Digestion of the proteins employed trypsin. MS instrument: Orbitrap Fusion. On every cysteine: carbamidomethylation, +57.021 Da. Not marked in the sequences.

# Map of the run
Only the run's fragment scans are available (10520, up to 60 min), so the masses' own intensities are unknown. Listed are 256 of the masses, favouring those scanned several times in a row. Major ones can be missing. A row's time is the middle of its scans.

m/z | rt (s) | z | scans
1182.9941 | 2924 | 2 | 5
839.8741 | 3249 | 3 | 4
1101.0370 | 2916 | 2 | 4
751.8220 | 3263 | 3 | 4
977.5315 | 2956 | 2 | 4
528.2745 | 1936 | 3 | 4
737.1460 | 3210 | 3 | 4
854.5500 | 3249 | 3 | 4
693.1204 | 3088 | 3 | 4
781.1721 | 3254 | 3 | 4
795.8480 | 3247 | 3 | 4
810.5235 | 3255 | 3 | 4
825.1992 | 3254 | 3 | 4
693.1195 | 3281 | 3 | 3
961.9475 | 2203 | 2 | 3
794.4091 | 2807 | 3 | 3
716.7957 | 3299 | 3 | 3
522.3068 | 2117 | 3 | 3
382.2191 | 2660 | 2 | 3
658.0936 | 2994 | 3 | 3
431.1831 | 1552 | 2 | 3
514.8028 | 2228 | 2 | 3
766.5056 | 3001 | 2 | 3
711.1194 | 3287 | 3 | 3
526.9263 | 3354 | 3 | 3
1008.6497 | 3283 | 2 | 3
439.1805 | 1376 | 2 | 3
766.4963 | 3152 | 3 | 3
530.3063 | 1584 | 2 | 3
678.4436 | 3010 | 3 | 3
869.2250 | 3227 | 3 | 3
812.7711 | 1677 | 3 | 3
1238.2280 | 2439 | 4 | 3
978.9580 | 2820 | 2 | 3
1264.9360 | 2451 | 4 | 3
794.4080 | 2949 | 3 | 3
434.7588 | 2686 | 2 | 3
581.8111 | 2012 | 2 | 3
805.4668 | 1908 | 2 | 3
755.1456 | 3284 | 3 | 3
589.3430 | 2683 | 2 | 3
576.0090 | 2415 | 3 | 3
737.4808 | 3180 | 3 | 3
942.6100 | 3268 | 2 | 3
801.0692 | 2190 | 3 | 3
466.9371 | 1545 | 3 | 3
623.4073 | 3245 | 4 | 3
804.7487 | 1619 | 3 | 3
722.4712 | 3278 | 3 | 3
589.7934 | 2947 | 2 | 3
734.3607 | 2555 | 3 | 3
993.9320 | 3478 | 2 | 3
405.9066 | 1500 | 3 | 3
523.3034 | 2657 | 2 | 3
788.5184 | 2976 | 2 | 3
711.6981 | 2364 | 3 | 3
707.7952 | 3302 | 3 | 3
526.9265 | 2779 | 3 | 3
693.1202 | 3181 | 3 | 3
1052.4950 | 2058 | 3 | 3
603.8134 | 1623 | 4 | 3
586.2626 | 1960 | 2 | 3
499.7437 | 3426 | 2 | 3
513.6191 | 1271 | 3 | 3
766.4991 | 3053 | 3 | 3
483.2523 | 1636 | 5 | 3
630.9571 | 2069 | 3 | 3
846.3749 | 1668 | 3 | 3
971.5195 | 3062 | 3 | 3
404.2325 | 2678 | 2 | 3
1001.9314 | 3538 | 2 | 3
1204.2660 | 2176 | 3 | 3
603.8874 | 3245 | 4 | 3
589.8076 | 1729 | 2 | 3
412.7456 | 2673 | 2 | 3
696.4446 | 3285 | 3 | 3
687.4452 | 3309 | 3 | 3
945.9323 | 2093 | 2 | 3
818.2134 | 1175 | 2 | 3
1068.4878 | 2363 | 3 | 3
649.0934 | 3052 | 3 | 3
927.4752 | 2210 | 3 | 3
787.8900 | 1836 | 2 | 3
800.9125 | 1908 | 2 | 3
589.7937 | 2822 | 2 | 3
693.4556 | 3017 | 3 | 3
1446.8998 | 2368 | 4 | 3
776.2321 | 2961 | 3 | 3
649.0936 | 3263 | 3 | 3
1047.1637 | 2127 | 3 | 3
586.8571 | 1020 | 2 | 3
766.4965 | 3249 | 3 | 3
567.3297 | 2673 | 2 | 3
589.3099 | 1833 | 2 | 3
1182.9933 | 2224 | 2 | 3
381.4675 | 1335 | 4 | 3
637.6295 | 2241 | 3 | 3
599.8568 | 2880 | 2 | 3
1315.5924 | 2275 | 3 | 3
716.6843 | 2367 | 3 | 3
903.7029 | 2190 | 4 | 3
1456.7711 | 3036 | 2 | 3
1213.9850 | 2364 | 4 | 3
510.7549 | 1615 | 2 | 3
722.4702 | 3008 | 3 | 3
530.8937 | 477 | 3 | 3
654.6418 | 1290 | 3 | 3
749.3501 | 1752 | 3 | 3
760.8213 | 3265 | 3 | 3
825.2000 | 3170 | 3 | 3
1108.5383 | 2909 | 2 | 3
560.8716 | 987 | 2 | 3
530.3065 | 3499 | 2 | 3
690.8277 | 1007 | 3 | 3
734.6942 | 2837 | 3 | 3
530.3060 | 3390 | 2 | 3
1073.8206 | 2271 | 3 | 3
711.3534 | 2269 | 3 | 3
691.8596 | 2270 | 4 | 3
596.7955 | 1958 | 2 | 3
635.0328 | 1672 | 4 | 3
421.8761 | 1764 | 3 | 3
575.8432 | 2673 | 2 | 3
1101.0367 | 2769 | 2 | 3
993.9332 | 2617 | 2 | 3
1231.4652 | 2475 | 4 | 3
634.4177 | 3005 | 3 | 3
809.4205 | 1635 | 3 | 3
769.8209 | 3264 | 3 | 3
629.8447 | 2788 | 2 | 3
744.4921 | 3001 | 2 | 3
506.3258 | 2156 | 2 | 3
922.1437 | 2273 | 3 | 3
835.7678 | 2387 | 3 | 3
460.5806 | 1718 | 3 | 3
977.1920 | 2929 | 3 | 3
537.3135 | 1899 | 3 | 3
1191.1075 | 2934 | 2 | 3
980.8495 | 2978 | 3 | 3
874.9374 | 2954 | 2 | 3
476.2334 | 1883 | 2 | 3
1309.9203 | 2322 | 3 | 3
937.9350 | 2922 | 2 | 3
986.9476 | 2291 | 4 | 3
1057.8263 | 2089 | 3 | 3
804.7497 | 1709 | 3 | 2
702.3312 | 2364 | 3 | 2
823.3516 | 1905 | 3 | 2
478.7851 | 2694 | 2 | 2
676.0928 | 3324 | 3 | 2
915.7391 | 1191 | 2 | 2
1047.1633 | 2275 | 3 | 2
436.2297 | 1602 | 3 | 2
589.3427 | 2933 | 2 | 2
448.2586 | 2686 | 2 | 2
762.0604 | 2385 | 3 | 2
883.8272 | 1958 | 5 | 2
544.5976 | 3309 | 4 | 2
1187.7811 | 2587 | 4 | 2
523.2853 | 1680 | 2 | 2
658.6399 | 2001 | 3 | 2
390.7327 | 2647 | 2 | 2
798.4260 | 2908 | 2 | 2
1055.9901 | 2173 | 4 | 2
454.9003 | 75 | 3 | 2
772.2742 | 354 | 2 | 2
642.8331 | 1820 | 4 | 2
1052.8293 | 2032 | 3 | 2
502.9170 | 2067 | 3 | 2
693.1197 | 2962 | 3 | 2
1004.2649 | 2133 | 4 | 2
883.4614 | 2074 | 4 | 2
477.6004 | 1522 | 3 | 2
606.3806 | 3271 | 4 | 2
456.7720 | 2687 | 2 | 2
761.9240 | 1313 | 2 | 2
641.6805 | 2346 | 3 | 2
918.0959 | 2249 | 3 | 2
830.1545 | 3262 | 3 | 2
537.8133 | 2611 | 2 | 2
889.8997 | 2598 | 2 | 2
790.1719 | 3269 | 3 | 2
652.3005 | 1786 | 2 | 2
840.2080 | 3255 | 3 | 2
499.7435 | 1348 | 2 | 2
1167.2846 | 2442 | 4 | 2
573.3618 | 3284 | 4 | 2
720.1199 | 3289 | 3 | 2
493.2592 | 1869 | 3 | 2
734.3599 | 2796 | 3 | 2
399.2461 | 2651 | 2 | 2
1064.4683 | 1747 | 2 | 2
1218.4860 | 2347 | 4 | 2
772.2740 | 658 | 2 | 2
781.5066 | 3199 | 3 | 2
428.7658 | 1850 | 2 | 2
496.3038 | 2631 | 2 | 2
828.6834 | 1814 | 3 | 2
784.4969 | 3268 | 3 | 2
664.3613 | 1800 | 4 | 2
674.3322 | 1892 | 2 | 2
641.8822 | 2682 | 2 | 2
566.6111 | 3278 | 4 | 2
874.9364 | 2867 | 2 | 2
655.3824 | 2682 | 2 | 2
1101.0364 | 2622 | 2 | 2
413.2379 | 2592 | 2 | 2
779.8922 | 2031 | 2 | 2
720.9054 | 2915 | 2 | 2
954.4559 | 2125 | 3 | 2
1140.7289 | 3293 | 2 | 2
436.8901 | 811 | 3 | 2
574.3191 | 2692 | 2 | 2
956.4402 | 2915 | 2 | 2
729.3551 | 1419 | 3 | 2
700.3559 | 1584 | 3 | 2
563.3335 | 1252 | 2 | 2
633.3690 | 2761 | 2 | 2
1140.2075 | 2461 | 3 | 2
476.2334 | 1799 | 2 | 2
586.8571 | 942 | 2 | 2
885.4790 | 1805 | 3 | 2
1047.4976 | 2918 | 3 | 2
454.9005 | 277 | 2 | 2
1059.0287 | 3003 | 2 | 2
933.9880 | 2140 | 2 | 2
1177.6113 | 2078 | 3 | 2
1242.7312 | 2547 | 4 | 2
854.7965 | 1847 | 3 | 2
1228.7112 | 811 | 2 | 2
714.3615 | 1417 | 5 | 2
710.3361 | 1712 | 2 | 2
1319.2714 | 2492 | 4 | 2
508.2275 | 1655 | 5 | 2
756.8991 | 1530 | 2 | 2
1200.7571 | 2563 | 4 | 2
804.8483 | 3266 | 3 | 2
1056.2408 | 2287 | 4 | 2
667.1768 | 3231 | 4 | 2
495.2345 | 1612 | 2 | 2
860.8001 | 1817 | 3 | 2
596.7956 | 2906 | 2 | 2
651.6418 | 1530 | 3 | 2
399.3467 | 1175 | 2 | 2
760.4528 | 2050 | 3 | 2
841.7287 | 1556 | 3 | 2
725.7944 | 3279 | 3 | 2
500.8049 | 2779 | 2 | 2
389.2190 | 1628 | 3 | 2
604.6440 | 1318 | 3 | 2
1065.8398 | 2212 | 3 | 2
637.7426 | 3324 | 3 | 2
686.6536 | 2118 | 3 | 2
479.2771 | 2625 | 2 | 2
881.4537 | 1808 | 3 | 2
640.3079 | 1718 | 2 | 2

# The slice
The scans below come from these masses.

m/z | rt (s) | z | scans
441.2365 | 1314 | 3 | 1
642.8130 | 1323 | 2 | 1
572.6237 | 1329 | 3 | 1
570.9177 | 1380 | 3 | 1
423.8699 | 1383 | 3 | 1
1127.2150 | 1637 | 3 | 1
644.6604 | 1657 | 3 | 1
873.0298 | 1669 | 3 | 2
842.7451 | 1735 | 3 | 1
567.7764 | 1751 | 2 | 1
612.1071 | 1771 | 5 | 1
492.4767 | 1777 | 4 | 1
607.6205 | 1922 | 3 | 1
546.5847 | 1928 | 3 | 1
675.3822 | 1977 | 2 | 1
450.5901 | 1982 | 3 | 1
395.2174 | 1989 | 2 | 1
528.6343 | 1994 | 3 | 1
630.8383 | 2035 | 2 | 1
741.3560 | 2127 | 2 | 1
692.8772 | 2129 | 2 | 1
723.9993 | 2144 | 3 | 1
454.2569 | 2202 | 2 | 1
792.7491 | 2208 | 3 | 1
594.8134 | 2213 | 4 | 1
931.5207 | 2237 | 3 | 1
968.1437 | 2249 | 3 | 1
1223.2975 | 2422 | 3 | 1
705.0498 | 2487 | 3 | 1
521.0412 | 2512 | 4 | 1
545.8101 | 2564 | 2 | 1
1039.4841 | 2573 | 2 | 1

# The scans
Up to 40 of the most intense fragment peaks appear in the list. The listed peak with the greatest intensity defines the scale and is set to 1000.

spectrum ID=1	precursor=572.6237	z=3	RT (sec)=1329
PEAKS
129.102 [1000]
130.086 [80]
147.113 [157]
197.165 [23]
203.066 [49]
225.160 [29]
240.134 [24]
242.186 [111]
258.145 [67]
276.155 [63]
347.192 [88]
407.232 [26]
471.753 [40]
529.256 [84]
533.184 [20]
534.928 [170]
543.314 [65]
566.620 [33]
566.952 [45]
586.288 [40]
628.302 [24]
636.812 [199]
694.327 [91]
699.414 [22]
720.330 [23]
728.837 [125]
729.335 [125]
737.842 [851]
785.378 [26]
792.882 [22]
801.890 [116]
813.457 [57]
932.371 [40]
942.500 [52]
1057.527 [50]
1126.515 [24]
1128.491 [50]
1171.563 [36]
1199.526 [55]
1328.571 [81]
ID: LKSDTNDENRPVAEK, confident
Annotated peaks: y1-H2O at 129.102, y1-NH3 at 130.086, y1 at 147.113, int(SD) at 203.066, b2-NH3 at 225.160, b2 at 242.186, y2-H2O at 258.145, y2 at 276.155, y3 at 347.192, y7++ at 407.232, y8++ at 471.753, y14+++ at 534.928, y5 at 543.314, p-H2O+++ at 566.620, p-NH3+++ at 566.952, y10++ at 586.288, y11-NH3++ at 628.302, y11++ at 636.812, y12++ at 694.327, y6 at 699.414, y13-H2O++ at 728.837, y13-NH3++ at 729.335, y13++ at 737.842, b14++ at 785.378, y14-H2O++ at 792.882, y14++ at 801.890, y7 at 813.457, y8 at 942.500, y9 at 1057.527, y10 at 1171.563

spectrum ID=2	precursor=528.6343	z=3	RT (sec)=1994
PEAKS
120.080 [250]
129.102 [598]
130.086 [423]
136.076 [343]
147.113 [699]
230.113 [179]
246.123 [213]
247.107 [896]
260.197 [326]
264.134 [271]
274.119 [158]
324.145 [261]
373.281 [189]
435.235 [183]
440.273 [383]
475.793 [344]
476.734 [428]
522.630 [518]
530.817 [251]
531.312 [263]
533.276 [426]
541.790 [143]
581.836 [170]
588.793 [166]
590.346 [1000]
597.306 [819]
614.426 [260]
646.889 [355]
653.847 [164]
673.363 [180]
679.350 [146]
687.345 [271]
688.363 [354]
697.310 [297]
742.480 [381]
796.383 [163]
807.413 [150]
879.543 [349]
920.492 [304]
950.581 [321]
ID: QYLTQAHQLQLLK, confident
Annotated peaks: y1-H2O at 129.102, y1-NH3 at 130.086, immonium Y at 136.076, y1 at 147.113, int(TQ) at 230.113, y2 at 260.197, a2 at 264.134, b2-H2O at 274.119, y3 at 373.281, y7++ at 440.273, y8++ at 475.793, b8-H2O++ at 476.734, p-H2O+++ at 522.630, y9-NH3++ at 531.312, b9-H2O++ at 533.276, y10-NH3++ at 581.836, y10++ at 590.346, b10-H2O++ at 597.306, y5 at 614.426, y11++ at 646.889, b11-H2O++ at 653.847, b6-H2O at 687.345, y6 at 742.480, y7 at 879.543, y8 at 950.581

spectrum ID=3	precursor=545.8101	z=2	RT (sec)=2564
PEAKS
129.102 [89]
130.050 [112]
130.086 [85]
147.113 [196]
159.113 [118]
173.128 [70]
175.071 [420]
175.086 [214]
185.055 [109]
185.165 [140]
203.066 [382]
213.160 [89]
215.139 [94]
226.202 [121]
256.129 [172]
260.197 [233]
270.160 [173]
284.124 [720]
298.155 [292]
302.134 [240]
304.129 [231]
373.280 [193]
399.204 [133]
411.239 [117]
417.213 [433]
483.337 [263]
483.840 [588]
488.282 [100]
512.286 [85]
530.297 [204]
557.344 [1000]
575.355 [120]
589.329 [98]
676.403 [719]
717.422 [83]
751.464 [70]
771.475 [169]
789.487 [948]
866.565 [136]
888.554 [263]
ID: DSVLTW[+15.9949]LLK, fairly confident
Annotated peaks: y1-H2O at 129.102, y1-NH3 at 130.086, y1 at 147.113, a2 at 175.071, b2-H2O at 185.055, int(VL-CO) at 185.165, b2 at 203.066, int(VL) at 213.160, int(LT) at 215.139, y2 at 260.197, b3-H2O at 284.124, b3 at 302.134, int(TW[+15.9949]) at 304.129, y3 at 373.280, int(LTW[+15.9949]-H2O) at 399.204, int(LTW[+15.9949]) at 417.213, int(LTW[+15.9949]L) at 530.297, y4-H2O at 557.344, y4 at 575.355, y5 at 676.403, y6-H2O at 771.475, y6 at 789.487, y7 at 888.554

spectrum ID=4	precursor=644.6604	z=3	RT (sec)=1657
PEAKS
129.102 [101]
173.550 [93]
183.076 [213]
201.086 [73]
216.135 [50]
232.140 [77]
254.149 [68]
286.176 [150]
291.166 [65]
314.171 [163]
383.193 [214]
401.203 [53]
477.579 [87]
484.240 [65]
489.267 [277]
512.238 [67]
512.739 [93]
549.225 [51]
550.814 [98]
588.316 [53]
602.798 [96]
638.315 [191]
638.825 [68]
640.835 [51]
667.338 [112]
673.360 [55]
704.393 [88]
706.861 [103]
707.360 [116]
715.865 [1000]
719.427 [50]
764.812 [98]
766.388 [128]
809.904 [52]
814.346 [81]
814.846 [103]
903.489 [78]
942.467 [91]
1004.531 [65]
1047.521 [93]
ID: [+42.0106]-SALSTPGGGGTTAQSKPTSGK, confident
Annotated peaks: y1-H2O at 129.102, b2-H2O at 183.076, b2 at 201.086, int(SK) at 216.135, a3 at 286.176, y3 at 291.166, b3 at 314.171, b4-H2O at 383.193, b4 at 401.203, b5-H2O at 484.240, y5 at 489.267, b7-H2O at 638.315, y14++ at 638.825, y15++ at 667.338, y7 at 704.393, y16-H2O++ at 706.861, y16-H2O++ M+1 at 707.360, y16++ at 715.865, y17++ at 766.388, y18++ at 809.904, y9 at 903.489, y10 at 1004.531

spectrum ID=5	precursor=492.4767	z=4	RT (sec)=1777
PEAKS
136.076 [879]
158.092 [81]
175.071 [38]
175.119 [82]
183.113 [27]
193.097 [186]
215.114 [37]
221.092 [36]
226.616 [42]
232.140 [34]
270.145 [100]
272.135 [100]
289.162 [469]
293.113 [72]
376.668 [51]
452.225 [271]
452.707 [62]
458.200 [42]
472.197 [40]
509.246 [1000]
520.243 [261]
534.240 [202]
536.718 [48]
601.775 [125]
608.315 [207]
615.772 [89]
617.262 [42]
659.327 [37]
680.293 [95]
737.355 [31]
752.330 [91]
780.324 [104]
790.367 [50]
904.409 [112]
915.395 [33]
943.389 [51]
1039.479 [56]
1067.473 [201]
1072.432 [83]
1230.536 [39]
ID: SSLPHHMGGYYEVGYGGR, confident
Annotated peaks: immonium Y at 136.076, y1-NH3 at 158.092, b2 at 175.071, y1 at 175.119, int(GY-CO) at 193.097, y2-NH3 at 215.114, int(GY) at 221.092, y4++ at 226.616, y2 at 232.140, b3-H2O at 270.145, y3-NH3 at 272.135, y3 at 289.162, int(YE) at 293.113, y4 at 452.225, b9++ at 452.707, y5 at 509.246, b10++ at 534.240, y6 at 608.315, b11++ at 615.772, int(PHHMGG) at 617.262, b6 at 659.327, b12++ at 680.293, y7 at 737.355, b7 at 790.367, b9 at 904.409, a10 at 1039.479, b10 at 1067.473, b11 at 1230.536

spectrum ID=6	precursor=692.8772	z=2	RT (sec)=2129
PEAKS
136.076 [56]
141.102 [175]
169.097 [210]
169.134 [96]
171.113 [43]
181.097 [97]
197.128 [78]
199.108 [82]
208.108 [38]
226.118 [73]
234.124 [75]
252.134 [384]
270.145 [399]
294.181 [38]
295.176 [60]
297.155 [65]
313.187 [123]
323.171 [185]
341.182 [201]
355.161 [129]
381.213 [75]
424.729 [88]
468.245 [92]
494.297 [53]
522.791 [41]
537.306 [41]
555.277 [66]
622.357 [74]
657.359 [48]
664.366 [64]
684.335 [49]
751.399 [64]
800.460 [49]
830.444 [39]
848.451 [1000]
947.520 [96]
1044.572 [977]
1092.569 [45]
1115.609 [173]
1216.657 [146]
ID: APTAPVPEQLSFK, confident
Annotated peaks: a2 at 141.102, b2 at 169.097, int(PV-CO) at 169.134, int(PT-CO) at 171.113, int(PT-H2O) at 181.097, int(PV) at 197.128, int(PT) at 199.108, b3-H2O at 252.134, b3 at 270.145, y2 at 294.181, a4 at 313.187, b4-H2O at 323.171, b4 at 341.182, int(PEQ) at 355.161, y3 at 381.213, y7++ at 424.729, int(PEQL) at 468.245, y4 at 494.297, y9++ at 522.791, b6 at 537.306, int(PEQLS) at 555.277, y5 at 622.357, y12++ at 657.359, int(PVPEQL) at 664.366, y6 at 751.399, y7-H2O at 830.444, y7 at 848.451, y8 at 947.520, y9 at 1044.572, y10 at 1115.609, y11 at 1216.657

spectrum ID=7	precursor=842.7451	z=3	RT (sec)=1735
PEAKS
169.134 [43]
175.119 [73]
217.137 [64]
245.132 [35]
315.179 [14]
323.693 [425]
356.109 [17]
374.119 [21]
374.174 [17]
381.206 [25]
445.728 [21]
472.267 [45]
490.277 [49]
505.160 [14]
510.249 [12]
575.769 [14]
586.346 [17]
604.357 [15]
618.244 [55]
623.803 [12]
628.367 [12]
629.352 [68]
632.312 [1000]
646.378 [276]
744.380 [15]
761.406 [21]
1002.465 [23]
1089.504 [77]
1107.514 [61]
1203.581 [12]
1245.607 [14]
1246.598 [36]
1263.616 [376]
ID: ACRGYWPMYIGGYLEHRQIR, doubtful
Annotated peaks: y1 at 175.119, y12-NH3++ at 744.380, p++ at 1263.616

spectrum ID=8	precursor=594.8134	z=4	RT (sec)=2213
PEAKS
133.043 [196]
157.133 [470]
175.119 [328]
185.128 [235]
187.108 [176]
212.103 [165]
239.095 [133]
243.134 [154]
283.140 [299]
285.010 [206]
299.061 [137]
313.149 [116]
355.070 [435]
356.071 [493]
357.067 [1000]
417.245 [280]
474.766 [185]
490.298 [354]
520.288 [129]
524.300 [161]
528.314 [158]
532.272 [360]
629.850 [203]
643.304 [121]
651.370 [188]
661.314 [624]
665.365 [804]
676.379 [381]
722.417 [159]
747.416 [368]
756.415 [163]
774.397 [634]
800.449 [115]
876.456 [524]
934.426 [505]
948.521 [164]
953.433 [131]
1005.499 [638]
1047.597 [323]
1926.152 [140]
ID: ASAGKLPSVHVPNALCLEDLER, confident
Annotated peaks: immonium C(cam) at 133.043, int(AL-CO) at 157.133, y1 at 175.119, int(AL) at 185.128, int(SV) at 187.108, b3-H2O at 212.103, int(LE) at 243.134, int(PNA) at 283.140, y3 at 417.245, b10++ at 474.766, int(PSVHV) at 520.288, b11++ at 524.300, b6 at 528.314, y4 at 532.272, b13++ at 629.850, y5-H2O at 643.304, y5 at 661.314, b14++ at 665.365, y6 at 774.397, y7 at 934.426, b10 at 948.521, b11 at 1047.597

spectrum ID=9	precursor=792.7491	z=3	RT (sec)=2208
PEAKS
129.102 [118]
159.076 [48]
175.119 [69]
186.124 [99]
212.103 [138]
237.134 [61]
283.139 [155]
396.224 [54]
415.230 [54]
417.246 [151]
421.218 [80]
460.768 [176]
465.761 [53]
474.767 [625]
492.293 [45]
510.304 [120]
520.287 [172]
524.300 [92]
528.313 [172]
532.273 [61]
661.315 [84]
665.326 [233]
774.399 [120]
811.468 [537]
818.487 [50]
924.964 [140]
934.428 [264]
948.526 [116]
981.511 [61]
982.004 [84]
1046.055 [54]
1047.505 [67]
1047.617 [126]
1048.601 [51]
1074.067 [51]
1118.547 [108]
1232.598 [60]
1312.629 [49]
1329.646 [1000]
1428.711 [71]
The same neutral mass as scan 8, in a different charge state and at about the same time. Recurring here: scan 8's b10++, b11++, y1, y3, y4, y5, y6 and y7.
ID: ASAGKLPSVHVPNALCLEDLER, confident
Annotated peaks: b2 at 159.076, y1 at 175.119, int(GK) at 186.124, b3-H2O at 212.103, int(VH) at 237.134, int(PNA) at 283.139, int(PNAL) at 396.224, b5 at 415.230, y3 at 417.246, int(PSVH) at 421.218, b10-H2O++ at 465.761, b10++ at 474.767, b6-H2O at 510.304, int(PSVHV) at 520.287, b11++ at 524.300, b6 at 528.313, y4 at 532.273, y5 at 661.315, y11++ at 665.326, y6 at 774.399, b9 at 811.468, y16++ at 924.964, y7 at 934.428, b10 at 948.526, y17++ at 981.511, y17++ M+1 at 982.004, y8 at 1047.505, y19++ at 1074.067, y9 at 1118.547, y10 at 1232.598, y11-NH3 at 1312.629, y11 at 1329.646, y12 at 1428.711

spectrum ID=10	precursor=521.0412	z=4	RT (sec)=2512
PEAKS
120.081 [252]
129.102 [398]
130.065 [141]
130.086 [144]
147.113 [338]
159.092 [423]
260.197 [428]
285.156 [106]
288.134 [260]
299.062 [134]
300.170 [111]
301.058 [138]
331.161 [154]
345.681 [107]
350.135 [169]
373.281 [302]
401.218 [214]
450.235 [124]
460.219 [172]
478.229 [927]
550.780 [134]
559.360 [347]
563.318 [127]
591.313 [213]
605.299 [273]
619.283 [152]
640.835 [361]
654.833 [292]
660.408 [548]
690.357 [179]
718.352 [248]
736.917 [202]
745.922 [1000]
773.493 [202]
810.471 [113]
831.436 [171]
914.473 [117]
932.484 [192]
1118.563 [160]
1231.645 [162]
Against scan 3, the neutral mass is about 990.53 Da heavier. The peaks in common include scan 3's y1, y2 and y3.
ID: KSDFIPYRDSVLTWLLK, confident
Annotated peaks: immonium F at 120.081, y1-H2O at 129.102, y1-NH3 at 130.086, y1 at 147.113, immonium W at 159.092, y2 at 260.197, int(TW) at 288.134, int(WL) at 300.170, b3 at 331.161, int(SDF) at 350.135, y3 at 373.281, int(LTW) at 401.218, a4 at 450.235, b4-H2O at 460.219, b4 at 478.229, y4 at 559.360, a5 at 563.318, b5 at 591.313, b10++ at 605.299, int(PYRDS) at 619.283, b11++ at 654.833, y5 at 660.408, int(PYRDSV) at 718.352, y12-H2O++ at 736.917, y12++ at 745.922, y6 at 773.493

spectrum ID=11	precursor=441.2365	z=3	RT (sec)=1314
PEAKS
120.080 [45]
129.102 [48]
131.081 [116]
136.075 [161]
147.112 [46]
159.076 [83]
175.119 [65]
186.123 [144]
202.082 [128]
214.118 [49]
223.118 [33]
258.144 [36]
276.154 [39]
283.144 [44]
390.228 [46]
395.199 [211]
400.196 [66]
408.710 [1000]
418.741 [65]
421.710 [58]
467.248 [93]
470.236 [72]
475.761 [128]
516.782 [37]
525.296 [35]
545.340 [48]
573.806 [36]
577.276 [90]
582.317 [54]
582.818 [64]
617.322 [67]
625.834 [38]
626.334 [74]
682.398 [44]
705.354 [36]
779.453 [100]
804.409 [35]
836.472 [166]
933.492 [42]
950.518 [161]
ID: ASNVNGPHRIEK, confident
Annotated peaks: y1-H2O at 129.102, a2 at 131.081, y1 at 147.112, b2 at 159.076, y2-H2O at 258.144, y2 at 276.154, y6++ at 390.228, y7++ at 418.741, y8-NH3++ at 467.248, y8++ at 475.761, y9-NH3++ at 516.782, y9++ at 525.296, y4 at 545.340, y10-NH3++ at 573.806, y10++ at 582.317, y10++ M+1 at 582.818, y11-NH3++ at 617.322, y11++ at 625.834, y5 at 682.398, y6 at 779.453, y7 at 836.472, y8-NH3 at 933.492, y8 at 950.518

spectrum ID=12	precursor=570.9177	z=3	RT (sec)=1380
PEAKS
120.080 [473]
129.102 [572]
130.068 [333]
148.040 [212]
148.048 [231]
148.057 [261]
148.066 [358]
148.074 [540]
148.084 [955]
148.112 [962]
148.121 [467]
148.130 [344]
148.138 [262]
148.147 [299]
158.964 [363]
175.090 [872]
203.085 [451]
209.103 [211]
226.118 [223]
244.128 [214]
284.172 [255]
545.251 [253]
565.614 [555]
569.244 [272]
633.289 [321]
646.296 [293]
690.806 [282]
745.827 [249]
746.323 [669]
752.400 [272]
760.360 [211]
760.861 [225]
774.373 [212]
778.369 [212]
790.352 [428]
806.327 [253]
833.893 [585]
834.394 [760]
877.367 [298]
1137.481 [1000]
ID: MAQDKPYACTTCHK, confident
Annotated peaks: y1-H2O at 129.102, a2 at 175.090, b2 at 203.085, int(DK) at 244.128, y2 at 284.172, y4 at 545.251, y9++ at 569.244, y10++ at 633.289, y5 at 646.296, y11++ at 690.806, y12-H2O++ at 745.827, y12-NH3++ at 746.323, y13++ at 790.352, y6 at 806.327, y7 at 877.367, y9 at 1137.481

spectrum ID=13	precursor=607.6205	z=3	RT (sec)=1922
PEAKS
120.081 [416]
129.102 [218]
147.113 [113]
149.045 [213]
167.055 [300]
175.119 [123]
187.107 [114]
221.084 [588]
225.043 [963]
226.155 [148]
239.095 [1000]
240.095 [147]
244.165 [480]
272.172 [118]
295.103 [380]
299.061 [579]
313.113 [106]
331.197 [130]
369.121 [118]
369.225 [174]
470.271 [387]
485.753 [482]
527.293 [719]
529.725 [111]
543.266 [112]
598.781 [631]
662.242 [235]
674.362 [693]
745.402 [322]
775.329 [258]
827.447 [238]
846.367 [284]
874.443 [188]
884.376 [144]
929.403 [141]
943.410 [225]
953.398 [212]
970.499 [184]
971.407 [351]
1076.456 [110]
ID: KCDEELATEAFGPTPR, confident
Annotated peaks: immonium F at 120.081, y1 at 175.119, y2 at 272.172, y4 at 470.271, y5 at 527.293, b9-H2O++ at 529.725, b5 at 662.242, y6 at 674.362, y7 at 745.402, b6 at 775.329, b7 at 846.367, y8 at 874.443, b8-H2O at 929.403, b9 at 1076.456

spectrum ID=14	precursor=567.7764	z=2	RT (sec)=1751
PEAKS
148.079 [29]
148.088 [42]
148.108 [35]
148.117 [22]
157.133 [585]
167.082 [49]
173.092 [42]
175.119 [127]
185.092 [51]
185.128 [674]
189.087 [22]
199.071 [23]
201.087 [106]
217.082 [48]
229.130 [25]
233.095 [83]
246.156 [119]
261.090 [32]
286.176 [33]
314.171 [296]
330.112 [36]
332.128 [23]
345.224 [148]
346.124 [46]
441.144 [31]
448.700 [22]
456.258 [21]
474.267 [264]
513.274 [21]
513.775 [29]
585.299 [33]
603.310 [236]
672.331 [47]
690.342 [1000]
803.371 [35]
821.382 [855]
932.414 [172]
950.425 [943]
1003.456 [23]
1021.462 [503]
ID: no reliable match

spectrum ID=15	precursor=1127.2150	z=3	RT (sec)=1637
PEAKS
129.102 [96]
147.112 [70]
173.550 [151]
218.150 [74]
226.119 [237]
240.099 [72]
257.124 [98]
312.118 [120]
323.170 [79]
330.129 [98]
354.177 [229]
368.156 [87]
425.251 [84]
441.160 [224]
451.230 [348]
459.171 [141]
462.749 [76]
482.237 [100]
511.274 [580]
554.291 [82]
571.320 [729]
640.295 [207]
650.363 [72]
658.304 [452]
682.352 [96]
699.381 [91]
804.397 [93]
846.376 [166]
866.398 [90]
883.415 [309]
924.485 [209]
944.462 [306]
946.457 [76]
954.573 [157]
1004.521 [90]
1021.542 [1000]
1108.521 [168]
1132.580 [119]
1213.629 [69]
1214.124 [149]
ID: [+42.0106]-ADTEKAPQPQPQQQQQQEQQPPQQPQQAK, fairly confident
Annotated peaks: y1-H2O at 129.102, y1 at 147.112, y2 at 218.150, int(PQ) at 226.119, int(QQ) at 257.124, b3-H2O at 312.118, int(PQP) at 323.170, b3 at 330.129, int(QPQ) at 354.177, int(KAPQ) at 425.251, b4-H2O at 441.160, int(PQPQ) at 451.230, b4 at 459.171, y8++ at 462.749, int(QPQQ) at 482.237, y9++ at 511.274, y5-NH3 at 554.291, y5 at 571.320, b6-H2O at 640.295, b6 at 658.304, y6-NH3 at 682.352, y6 at 699.381, b8 at 883.415, y8 at 924.485, y9-NH3 at 1004.521, y9 at 1021.542, b10 at 1108.521, y10-NH3 at 1132.580

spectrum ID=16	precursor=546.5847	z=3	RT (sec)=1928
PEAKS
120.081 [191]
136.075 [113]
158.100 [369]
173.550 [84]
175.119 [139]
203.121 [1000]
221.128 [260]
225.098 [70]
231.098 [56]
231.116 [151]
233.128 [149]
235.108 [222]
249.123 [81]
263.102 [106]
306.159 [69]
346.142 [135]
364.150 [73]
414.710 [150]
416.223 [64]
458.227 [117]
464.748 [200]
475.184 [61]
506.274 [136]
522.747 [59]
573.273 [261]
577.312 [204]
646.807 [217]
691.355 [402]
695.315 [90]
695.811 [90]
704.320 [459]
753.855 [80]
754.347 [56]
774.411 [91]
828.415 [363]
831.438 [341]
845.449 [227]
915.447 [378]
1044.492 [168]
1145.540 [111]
ID: MVDFTESHNASIMR, confident
Annotated peaks: immonium F at 120.081, y1 at 175.119, a2 at 203.121, int(FT-CO) at 221.128, int(SH) at 225.098, int(TE) at 231.098, b2 at 231.116, int(DF-CO) at 235.108, int(FT) at 249.123, int(DF) at 263.102, y2 at 306.159, b3 at 346.142, int(DFT) at 364.150, y7++ at 414.710, y8++ at 458.227, y4 at 506.274, y9++ at 522.747, y10++ at 573.273, y5 at 577.312, y11++ at 646.807, y6 at 691.355, y12-H2O++ at 695.315, y12-NH3++ at 695.811, y12++ at 704.320, y13++ at 753.855, y7 at 828.415, y8 at 915.447, y9 at 1044.492, y10 at 1145.540

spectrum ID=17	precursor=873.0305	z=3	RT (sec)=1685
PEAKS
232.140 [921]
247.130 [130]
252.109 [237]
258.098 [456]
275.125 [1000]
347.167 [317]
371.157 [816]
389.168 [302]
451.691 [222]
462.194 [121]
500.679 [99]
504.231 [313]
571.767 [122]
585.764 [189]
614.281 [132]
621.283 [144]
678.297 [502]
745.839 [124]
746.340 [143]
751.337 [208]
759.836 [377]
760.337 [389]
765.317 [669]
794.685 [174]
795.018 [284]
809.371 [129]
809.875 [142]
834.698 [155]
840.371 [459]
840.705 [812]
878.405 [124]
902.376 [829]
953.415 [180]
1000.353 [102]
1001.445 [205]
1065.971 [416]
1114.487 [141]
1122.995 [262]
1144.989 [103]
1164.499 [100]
ID: HHNPQHQQYANYVHSFS[+79.9663]DDGR, tentative; or HHNPQHQQYANYVHS[+79.9663]FSDDGR, doubtful
Localization is not certain.
Annotated peaks (top candidate): y2 at 232.140, a2 at 247.130, int(HN) at 252.109, b2 at 275.125, y3 at 347.167, b3-H2O at 371.157, b3 at 389.168, y8-H3PO4++ at 451.691, y4 at 462.194, y8++ at 500.679, b8++ at 504.231, b9++ at 585.764, b5 at 614.281, b10++ at 621.283, b11++ at 678.297, b6 at 751.337, b12++ at 759.836, b12++ M+1 at 760.337, y7-H3PO4 at 765.317, b13++ at 809.371, b13++ M+1 at 809.875, p-H3PO4+++ at 840.371, p-H3PO4+++ M+1 at 840.705, y8-H3PO4 at 902.376, y16-H3PO4++ at 953.415, y8 at 1000.353, y9-H3PO4 at 1001.445, y18-H3PO4++ at 1065.971, y19-H3PO4++ at 1122.995, y10-H3PO4 at 1164.499

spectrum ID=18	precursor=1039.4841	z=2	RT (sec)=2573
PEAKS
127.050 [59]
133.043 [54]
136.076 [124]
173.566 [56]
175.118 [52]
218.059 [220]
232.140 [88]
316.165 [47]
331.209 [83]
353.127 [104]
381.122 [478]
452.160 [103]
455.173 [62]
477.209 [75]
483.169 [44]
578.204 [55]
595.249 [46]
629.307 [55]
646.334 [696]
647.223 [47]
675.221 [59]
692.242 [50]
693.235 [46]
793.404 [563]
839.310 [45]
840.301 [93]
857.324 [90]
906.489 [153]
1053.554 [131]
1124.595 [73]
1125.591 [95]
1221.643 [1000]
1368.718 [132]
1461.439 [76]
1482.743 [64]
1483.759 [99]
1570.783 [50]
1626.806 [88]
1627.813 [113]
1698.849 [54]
ID: CGYAGSNFPAFIFPSMVGR, confident
Annotated peaks: a1 at 133.043, immonium Y at 136.076, y1 at 175.118, b2 at 218.059, y2 at 232.140, int(FPA) at 316.165, y3 at 331.209, a3 at 353.127, b3 at 381.122, b4 at 452.160, b6-H2O at 578.204, y6-NH3 at 629.307, y6 at 646.334, b7-H2O at 692.242, b7-NH3 at 693.235, y7 at 793.404, b8-H2O at 839.310, b8-NH3 at 840.301, b8 at 857.324, y8 at 906.489, y9 at 1053.554, y10 at 1124.595, y10 M+1 at 1125.591, y11 at 1221.643, y12 at 1368.718, y13 at 1482.743, y13 M+1 at 1483.759, y15 at 1626.806, y15 M+1 at 1627.813

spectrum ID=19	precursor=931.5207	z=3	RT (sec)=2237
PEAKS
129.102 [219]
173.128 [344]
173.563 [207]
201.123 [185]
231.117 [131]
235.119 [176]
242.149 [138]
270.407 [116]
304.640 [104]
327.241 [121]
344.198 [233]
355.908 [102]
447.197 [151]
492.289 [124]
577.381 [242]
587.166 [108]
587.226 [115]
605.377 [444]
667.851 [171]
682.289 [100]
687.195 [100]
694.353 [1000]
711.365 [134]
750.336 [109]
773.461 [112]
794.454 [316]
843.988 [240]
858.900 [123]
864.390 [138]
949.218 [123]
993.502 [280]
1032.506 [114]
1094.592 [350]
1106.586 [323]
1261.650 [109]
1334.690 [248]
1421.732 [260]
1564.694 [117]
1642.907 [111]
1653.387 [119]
ID: LGALLHPPDPIVINHVIAVEPPHDTK, tentative
Annotated peaks: y1-H2O at 129.102, b3 at 242.149, int(HPPD) at 447.197, a6 at 577.381, b6 at 605.377, y6 at 694.353, b15++ at 794.454, b16++ at 843.988, y9 at 993.502, y20++ at 1094.592, y10 at 1106.586

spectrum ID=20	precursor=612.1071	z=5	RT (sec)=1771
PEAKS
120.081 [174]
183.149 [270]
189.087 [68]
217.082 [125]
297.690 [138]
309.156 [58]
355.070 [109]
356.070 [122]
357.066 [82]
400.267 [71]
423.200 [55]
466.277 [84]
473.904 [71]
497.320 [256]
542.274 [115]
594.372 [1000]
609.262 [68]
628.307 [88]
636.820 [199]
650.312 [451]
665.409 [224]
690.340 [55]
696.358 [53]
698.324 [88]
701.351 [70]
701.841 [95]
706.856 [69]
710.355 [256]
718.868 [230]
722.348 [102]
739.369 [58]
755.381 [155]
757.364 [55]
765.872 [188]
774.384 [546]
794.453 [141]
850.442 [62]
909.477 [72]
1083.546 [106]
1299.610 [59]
ID: APTSHDLKPPNNFQPISESSDEAPPPRK, confident
Annotated peaks: immonium F at 120.081, int(TS) at 189.087, int(SE) at 217.082, y5++ at 297.690, int(PPN) at 309.156, y3 at 400.267, int(PTSH) at 423.200, b13+++ at 473.904, y4 at 497.320, y10++ at 542.274, y5 at 594.372, b6 at 609.262, b12-NH3++ at 628.307, b12++ at 636.820, y12++ at 650.312, y6 at 665.409, int(PPNNFQ) at 698.324, b13-H2O++ at 701.351, b13-NH3++ at 701.841, y13++ at 706.856, b13++ at 710.355, b7 at 722.348, y14++ at 755.381, b14-NH3++ at 765.872, b14++ at 774.384, y7 at 794.453, b8 at 850.442, y8 at 909.477, y10 at 1083.546, y12 at 1299.610

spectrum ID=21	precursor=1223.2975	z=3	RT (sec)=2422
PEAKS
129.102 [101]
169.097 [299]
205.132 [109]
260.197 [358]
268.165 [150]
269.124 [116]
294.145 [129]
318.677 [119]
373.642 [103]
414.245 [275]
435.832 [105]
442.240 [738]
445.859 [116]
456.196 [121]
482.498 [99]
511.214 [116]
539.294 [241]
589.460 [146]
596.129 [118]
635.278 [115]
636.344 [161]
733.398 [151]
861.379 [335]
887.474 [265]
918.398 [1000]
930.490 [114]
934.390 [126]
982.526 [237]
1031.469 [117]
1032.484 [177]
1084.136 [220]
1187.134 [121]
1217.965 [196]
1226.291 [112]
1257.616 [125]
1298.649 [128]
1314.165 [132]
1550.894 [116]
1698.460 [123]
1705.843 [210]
ID: ERGVPPPPGPPSEPVDWNFAQKELLEQQGIDIK, tentative
Annotated peaks: y1-H2O at 129.102, y2 at 260.197, b2-NH3 at 269.124, b6++ at 318.677, a4 at 414.245, b4 at 442.240, b5 at 539.294, b6 at 636.344, b7 at 733.398, b9 at 887.474, y8 at 930.490

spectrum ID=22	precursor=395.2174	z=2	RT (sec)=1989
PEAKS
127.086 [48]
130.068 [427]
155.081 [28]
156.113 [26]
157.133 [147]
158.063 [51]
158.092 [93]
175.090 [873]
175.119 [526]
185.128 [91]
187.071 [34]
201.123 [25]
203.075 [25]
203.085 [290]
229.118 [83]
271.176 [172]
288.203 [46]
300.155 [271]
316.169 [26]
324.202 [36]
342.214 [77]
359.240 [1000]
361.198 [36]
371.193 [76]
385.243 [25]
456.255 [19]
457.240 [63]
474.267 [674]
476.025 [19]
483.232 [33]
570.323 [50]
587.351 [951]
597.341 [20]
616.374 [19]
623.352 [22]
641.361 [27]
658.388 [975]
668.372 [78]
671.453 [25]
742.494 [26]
ID: MALDALR, confident
Annotated peaks: int(AL-CO) at 157.133, y1-NH3 at 158.092, a2 at 175.090, y1 at 175.119, int(AL) at 185.128, int(DA) at 187.071, int(LD-CO) at 201.123, b2 at 203.085, int(LD) at 229.118, y2-NH3 at 271.176, y2 at 288.203, int(ALD) at 300.155, b3 at 316.169, y3-NH3 at 342.214, y3 at 359.240, int(ALDA) at 371.193, y4-H2O at 456.255, y4-NH3 at 457.240, y4 at 474.267, y5-NH3 at 570.323, y5 at 587.351, y6-NH3 at 641.361, y6 at 658.388

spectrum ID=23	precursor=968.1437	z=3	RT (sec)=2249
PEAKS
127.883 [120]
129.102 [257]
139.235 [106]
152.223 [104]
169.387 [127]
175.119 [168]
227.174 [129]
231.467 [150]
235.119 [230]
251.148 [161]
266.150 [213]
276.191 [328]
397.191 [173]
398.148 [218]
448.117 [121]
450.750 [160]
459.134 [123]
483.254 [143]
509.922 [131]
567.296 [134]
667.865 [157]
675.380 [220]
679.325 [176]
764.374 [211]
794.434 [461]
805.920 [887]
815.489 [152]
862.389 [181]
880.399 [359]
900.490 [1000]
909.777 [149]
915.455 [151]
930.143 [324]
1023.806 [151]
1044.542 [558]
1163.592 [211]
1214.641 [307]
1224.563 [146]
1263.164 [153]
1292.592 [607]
ID: HEMPAINSPVSEPVAM[+15.9949]GLGSPGAGPAGSLR, tentative
Annotated peaks: y1 at 175.119, b7++ at 397.191, b3 at 398.148, int(PAINS) at 483.254, b6 at 679.325, y18++ at 805.920, b8-H2O at 862.389, b8 at 880.399, b12 at 1292.592

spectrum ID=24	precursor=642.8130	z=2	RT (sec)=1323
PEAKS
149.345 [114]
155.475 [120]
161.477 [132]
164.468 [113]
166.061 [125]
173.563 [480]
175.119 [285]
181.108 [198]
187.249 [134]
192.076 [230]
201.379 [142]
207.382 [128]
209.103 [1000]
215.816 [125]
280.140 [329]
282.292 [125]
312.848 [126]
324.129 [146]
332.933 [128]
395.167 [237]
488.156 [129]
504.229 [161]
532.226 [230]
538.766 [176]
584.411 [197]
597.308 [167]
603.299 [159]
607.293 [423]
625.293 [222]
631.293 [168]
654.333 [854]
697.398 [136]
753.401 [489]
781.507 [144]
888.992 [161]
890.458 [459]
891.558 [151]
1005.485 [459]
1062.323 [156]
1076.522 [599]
ID: AHADHVGHGLDR, confident
Annotated peaks: y1 at 175.119, a2 at 181.108, b2 at 209.103, b3 at 280.140, int(HAD) at 324.129, b4 at 395.167, a5 at 504.229, b5 at 532.226, y10++ at 538.766, y5 at 597.308, a6 at 603.299, y11++ at 607.293, b6 at 631.293, y6 at 654.333, y7 at 753.401, y8 at 890.458, y9 at 1005.485, y10 at 1076.522

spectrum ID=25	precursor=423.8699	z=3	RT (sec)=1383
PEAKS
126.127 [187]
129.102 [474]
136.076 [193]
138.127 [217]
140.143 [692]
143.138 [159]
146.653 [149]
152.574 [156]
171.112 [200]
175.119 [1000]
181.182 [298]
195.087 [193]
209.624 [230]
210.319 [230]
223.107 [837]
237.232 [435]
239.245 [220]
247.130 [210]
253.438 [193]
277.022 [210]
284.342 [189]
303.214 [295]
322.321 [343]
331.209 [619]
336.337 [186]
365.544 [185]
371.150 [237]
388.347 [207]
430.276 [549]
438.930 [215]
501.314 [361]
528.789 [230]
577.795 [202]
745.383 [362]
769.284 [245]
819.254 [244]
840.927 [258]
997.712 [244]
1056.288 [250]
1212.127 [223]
ID: SYHHDEAVGVR, confident
Annotated peaks: immonium Y at 136.076, y1 at 175.119, a2 at 223.107, y3 at 331.209, y4 at 430.276, y5 at 501.314, y7 at 745.383, b6 at 769.284

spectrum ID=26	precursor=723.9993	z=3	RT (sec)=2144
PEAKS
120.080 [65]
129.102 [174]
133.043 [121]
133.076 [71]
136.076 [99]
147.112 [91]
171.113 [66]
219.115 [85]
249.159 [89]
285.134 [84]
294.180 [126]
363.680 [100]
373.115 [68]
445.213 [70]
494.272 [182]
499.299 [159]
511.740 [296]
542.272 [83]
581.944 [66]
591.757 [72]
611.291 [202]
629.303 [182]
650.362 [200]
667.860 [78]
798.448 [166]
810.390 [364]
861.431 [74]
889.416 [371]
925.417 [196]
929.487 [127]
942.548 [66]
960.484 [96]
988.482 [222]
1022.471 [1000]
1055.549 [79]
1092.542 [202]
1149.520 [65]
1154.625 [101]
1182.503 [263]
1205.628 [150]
ID: FHGSLSPYVCPDCGVTFAR, confident
Annotated peaks: immonium F at 120.080, immonium C(cam) at 133.043, immonium Y at 136.076, b2 at 285.134, b7++ at 363.680, int(CPD) at 373.115, b8++ at 445.213, y4 at 494.272, y9++ at 511.740, b5 at 542.272, y10++ at 591.757, b6-H2O at 611.291, b6 at 629.303, y6 at 650.362, y7 at 810.390, b8 at 889.416, y8 at 925.417, b9 at 988.482, y9 at 1022.471, y10 at 1182.503

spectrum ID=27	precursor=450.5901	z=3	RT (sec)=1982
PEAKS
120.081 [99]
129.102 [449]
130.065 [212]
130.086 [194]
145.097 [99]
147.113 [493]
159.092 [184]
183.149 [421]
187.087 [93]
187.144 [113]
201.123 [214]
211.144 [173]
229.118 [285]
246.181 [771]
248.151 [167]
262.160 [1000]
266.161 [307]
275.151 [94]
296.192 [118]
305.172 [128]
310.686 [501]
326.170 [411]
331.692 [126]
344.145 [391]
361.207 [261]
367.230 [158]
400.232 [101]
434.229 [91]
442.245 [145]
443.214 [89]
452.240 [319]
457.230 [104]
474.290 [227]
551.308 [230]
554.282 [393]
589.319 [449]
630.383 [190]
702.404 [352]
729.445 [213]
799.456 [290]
ID: HKWVPLDIDVK, confident
Annotated peaks: y1-H2O at 129.102, y1-NH3 at 130.086, y1 at 147.113, immonium W at 159.092, int(PL-CO) at 183.149, int(LD-CO) at 201.123, int(PL) at 211.144, int(LD) at 229.118, y2 at 246.181, b2-H2O at 248.151, b2 at 266.161, int(PLD) at 326.170, int(DID) at 344.145, y3 at 361.207, y7++ at 400.232, b3-H2O at 434.229, int(DIDV) at 443.214, b3 at 452.240, int(LDID) at 457.230, y4 at 474.290, b4 at 551.308, int(PLDID) at 554.282, y5 at 589.319, y6 at 702.404, y7 at 799.456

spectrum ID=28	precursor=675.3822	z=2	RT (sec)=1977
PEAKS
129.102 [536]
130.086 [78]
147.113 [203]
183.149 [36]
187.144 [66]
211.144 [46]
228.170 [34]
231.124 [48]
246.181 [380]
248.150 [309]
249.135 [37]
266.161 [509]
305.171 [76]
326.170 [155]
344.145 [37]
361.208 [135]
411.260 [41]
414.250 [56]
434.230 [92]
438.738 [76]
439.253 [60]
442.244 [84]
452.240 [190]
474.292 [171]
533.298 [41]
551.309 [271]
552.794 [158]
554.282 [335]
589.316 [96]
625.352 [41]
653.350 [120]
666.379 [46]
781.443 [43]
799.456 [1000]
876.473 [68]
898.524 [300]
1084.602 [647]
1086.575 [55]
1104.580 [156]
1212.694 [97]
Same neutral mass as scan 27, at another charge and at about the same time. The peaks in common include that scan's b3, b4, y1, y2, y3, y4, y5 and y7.
ID: HKWVPLDIDVK, confident
Annotated peaks: y1-H2O at 129.102, y1-NH3 at 130.086, y1 at 147.113, int(PL-CO) at 183.149, int(PL) at 211.144, y2-H2O at 228.170, y2 at 246.181, b2-H2O at 248.150, b2-NH3 at 249.135, b2 at 266.161, int(PLD) at 326.170, int(DID) at 344.145, y3 at 361.208, int(KWV) at 414.250, b3-H2O at 434.230, b7++ at 438.738, int(PLDI) at 439.253, b3 at 452.240, y4 at 474.292, b4-H2O at 533.298, b4 at 551.309, b9++ at 552.794, int(PLDID) at 554.282, y5 at 589.316, int(PLDIDV) at 653.350, p-H2O++ at 666.379, y7-H2O at 781.443, y7 at 799.456, b7 at 876.473, y8 at 898.524, y9 at 1084.602, b9-H2O at 1086.575, b9 at 1104.580, y10 at 1212.694

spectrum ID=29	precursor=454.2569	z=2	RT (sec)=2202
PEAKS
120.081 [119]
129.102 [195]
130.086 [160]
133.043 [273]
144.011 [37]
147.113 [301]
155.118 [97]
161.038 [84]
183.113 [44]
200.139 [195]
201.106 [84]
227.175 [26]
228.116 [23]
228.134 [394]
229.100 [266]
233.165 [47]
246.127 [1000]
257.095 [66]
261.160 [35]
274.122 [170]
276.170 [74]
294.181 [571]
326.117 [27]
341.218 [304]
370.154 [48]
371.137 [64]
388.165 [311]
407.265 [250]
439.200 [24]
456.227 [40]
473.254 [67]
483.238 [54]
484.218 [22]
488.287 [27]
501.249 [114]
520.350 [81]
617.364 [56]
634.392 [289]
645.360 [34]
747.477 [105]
ID: CLNIIFK, confident
Annotated peaks: immonium F at 120.081, y1-H2O at 129.102, y1-NH3 at 130.086, a1 at 133.043, y1 at 147.113, int(LN-CO) at 200.139, int(II) at 227.175, int(LN) at 228.134, int(IF-CO) at 233.165, a2 at 246.127, int(IF) at 261.160, b2 at 274.122, y2-H2O at 276.170, y2 at 294.181, int(LNI) at 341.218, b3-H2O at 370.154, b3-NH3 at 371.137, b3 at 388.165, y3 at 407.265, a4 at 473.254, b4-H2O at 483.238, b4-NH3 at 484.218, int(NIIF) at 488.287, b4 at 501.249, y4 at 520.350, y5-NH3 at 617.364, y5 at 634.392, y6 at 747.477

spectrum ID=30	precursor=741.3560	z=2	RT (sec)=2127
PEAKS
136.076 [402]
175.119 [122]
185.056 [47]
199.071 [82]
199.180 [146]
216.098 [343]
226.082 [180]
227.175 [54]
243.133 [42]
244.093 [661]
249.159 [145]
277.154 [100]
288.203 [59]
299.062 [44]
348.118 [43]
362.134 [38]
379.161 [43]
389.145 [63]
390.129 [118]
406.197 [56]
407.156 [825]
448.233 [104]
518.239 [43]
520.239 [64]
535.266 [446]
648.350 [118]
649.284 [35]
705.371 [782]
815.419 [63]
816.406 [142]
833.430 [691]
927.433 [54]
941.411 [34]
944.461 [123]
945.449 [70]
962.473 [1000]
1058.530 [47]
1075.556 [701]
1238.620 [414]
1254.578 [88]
ID: NEYLEQGISCLR, confident
Annotated peaks: immonium Y at 136.076, y1 at 175.119, a2 at 216.098, b2-H2O at 226.082, int(LE) at 243.133, b2 at 244.093, int(YL-CO) at 249.159, int(YL) at 277.154, y2 at 288.203, a3 at 379.161, b3-H2O at 389.145, b3-NH3 at 390.129, int(EYL) at 406.197, b3 at 407.156, y3 at 448.233, y4-NH3 at 518.239, b4 at 520.239, y4 at 535.266, y5 at 648.350, b5 at 649.284, y6 at 705.371, y7-H2O at 815.419, y7-NH3 at 816.406, y7 at 833.430, y8-H2O at 944.461, y8-NH3 at 945.449, y8 at 962.473, y9-NH3 at 1058.530, y9 at 1075.556, y10 at 1238.620

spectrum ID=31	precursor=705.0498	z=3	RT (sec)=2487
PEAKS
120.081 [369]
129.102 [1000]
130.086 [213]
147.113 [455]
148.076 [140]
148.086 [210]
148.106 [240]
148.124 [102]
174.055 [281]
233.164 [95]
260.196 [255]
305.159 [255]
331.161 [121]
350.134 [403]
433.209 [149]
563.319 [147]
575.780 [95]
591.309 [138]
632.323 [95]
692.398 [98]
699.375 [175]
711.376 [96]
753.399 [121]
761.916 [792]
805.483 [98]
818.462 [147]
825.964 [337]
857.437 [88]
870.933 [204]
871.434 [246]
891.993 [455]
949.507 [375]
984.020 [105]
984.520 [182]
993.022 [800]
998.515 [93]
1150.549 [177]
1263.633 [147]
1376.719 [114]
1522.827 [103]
Relative to scan 10, this peptide measures about 31.99 Da heavier. Recurring here: that scan's b3, b5, y1 and y2. Moved by the same mass, divided by the ion's charge: scan 10's y5 to 692.398, y6 to 805.483, y12++ to 761.916.
ID: KSDFIPYRDSVLTW[+31.9898]LLK, fairly confident
Annotated peaks: immonium F at 120.081, y1-H2O at 129.102, y1-NH3 at 130.086, y1 at 147.113, y2 at 260.196, b3 at 331.161, int(SDF) at 350.134, int(LTW[+31.9898]) at 433.209, a5 at 563.319, b5 at 591.309, y5 at 692.398, p-NH3+++ at 699.375, b12++ at 711.376, y12++ at 761.916, y6 at 805.483, y13++ at 818.462, b14++ at 870.933, b14++ M+1 at 871.434, y14++ at 891.993, y15++ at 949.507, b16++ at 984.020, b16++ M+1 at 984.520, y16++ at 993.022, y12 at 1522.827

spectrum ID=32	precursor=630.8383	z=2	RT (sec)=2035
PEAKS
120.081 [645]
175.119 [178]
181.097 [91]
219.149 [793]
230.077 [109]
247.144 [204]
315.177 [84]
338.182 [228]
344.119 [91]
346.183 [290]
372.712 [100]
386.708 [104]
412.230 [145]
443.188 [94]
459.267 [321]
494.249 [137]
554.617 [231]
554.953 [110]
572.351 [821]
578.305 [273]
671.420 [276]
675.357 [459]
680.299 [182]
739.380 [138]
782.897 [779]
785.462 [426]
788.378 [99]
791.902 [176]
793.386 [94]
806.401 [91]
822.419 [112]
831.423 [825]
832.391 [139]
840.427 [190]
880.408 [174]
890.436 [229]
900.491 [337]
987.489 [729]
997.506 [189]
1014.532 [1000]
ID: FVNDNVLINGR, confident
Annotated peaks: immonium F at 120.081, y1 at 175.119, a2 at 219.149, int(ND) at 230.077, b2 at 247.144, int(NDN) at 344.119, y3 at 346.183, int(VNDN) at 443.188, y4 at 459.267, y5 at 572.351, y6 at 671.420, y7 at 785.462, y8 at 900.491, y9-NH3 at 997.506, y9 at 1014.532

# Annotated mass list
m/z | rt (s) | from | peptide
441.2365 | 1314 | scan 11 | ASNVNGPHRIEK
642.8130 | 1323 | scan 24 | AHADHVGHGLDR
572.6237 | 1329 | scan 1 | LKSDTNDENRPVAEK
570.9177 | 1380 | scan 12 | MAQDKPYACTTCHK
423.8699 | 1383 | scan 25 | SYHHDEAVGVR
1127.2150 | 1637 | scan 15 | [+42.0106]-ADTEKAPQPQPQQQQQQEQQPPQQPQQAK
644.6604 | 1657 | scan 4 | [+42.0106]-SALSTPGGGGTTAQSKPTSGK
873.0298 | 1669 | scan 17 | HHNPQHQQYANYVHSFS[+79.9663]DDGR (site uncertain)
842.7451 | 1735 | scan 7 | ACRGYWPMYIGGYLEHRQIR (only a guess)
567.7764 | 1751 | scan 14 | unknown
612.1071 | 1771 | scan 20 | APTSHDLKPPNNFQPISESSDEAPPPRK
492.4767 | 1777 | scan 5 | SSLPHHMGGYYEVGYGGR
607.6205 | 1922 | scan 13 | KCDEELATEAFGPTPR
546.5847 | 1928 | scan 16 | MVDFTESHNASIMR
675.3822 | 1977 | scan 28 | HKWVPLDIDVK
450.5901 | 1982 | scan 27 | HKWVPLDIDVK
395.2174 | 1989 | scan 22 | MALDALR
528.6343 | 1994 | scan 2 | QYLTQAHQLQLLK
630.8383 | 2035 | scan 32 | FVNDNVLINGR
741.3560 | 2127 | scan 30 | NEYLEQGISCLR
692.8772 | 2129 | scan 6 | APTAPVPEQLSFK
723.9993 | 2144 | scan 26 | FHGSLSPYVCPDCGVTFAR
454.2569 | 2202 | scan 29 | CLNIIFK
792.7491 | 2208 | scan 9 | ASAGKLPSVHVPNALCLEDLER
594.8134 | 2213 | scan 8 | ASAGKLPSVHVPNALCLEDLER
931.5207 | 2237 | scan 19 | LGALLHPPDPIVINHVIAVEPPHDTK (uncertain)
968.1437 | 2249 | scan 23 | HEMPAINSPVSEPVAM[+15.9949]GLGSPGAGPAGSLR (uncertain)
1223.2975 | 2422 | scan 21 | ERGVPPPPGPPSEPVDWNFAQKELLEQQGIDIK (uncertain)
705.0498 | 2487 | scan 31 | KSDFIPYRDSVLTW[+31.9898]LLK
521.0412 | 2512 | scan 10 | KSDFIPYRDSVLTWLLK
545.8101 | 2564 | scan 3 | DSVLTW[+15.9949]LLK
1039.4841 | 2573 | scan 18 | CGYAGSNFPAFIFPSMVGR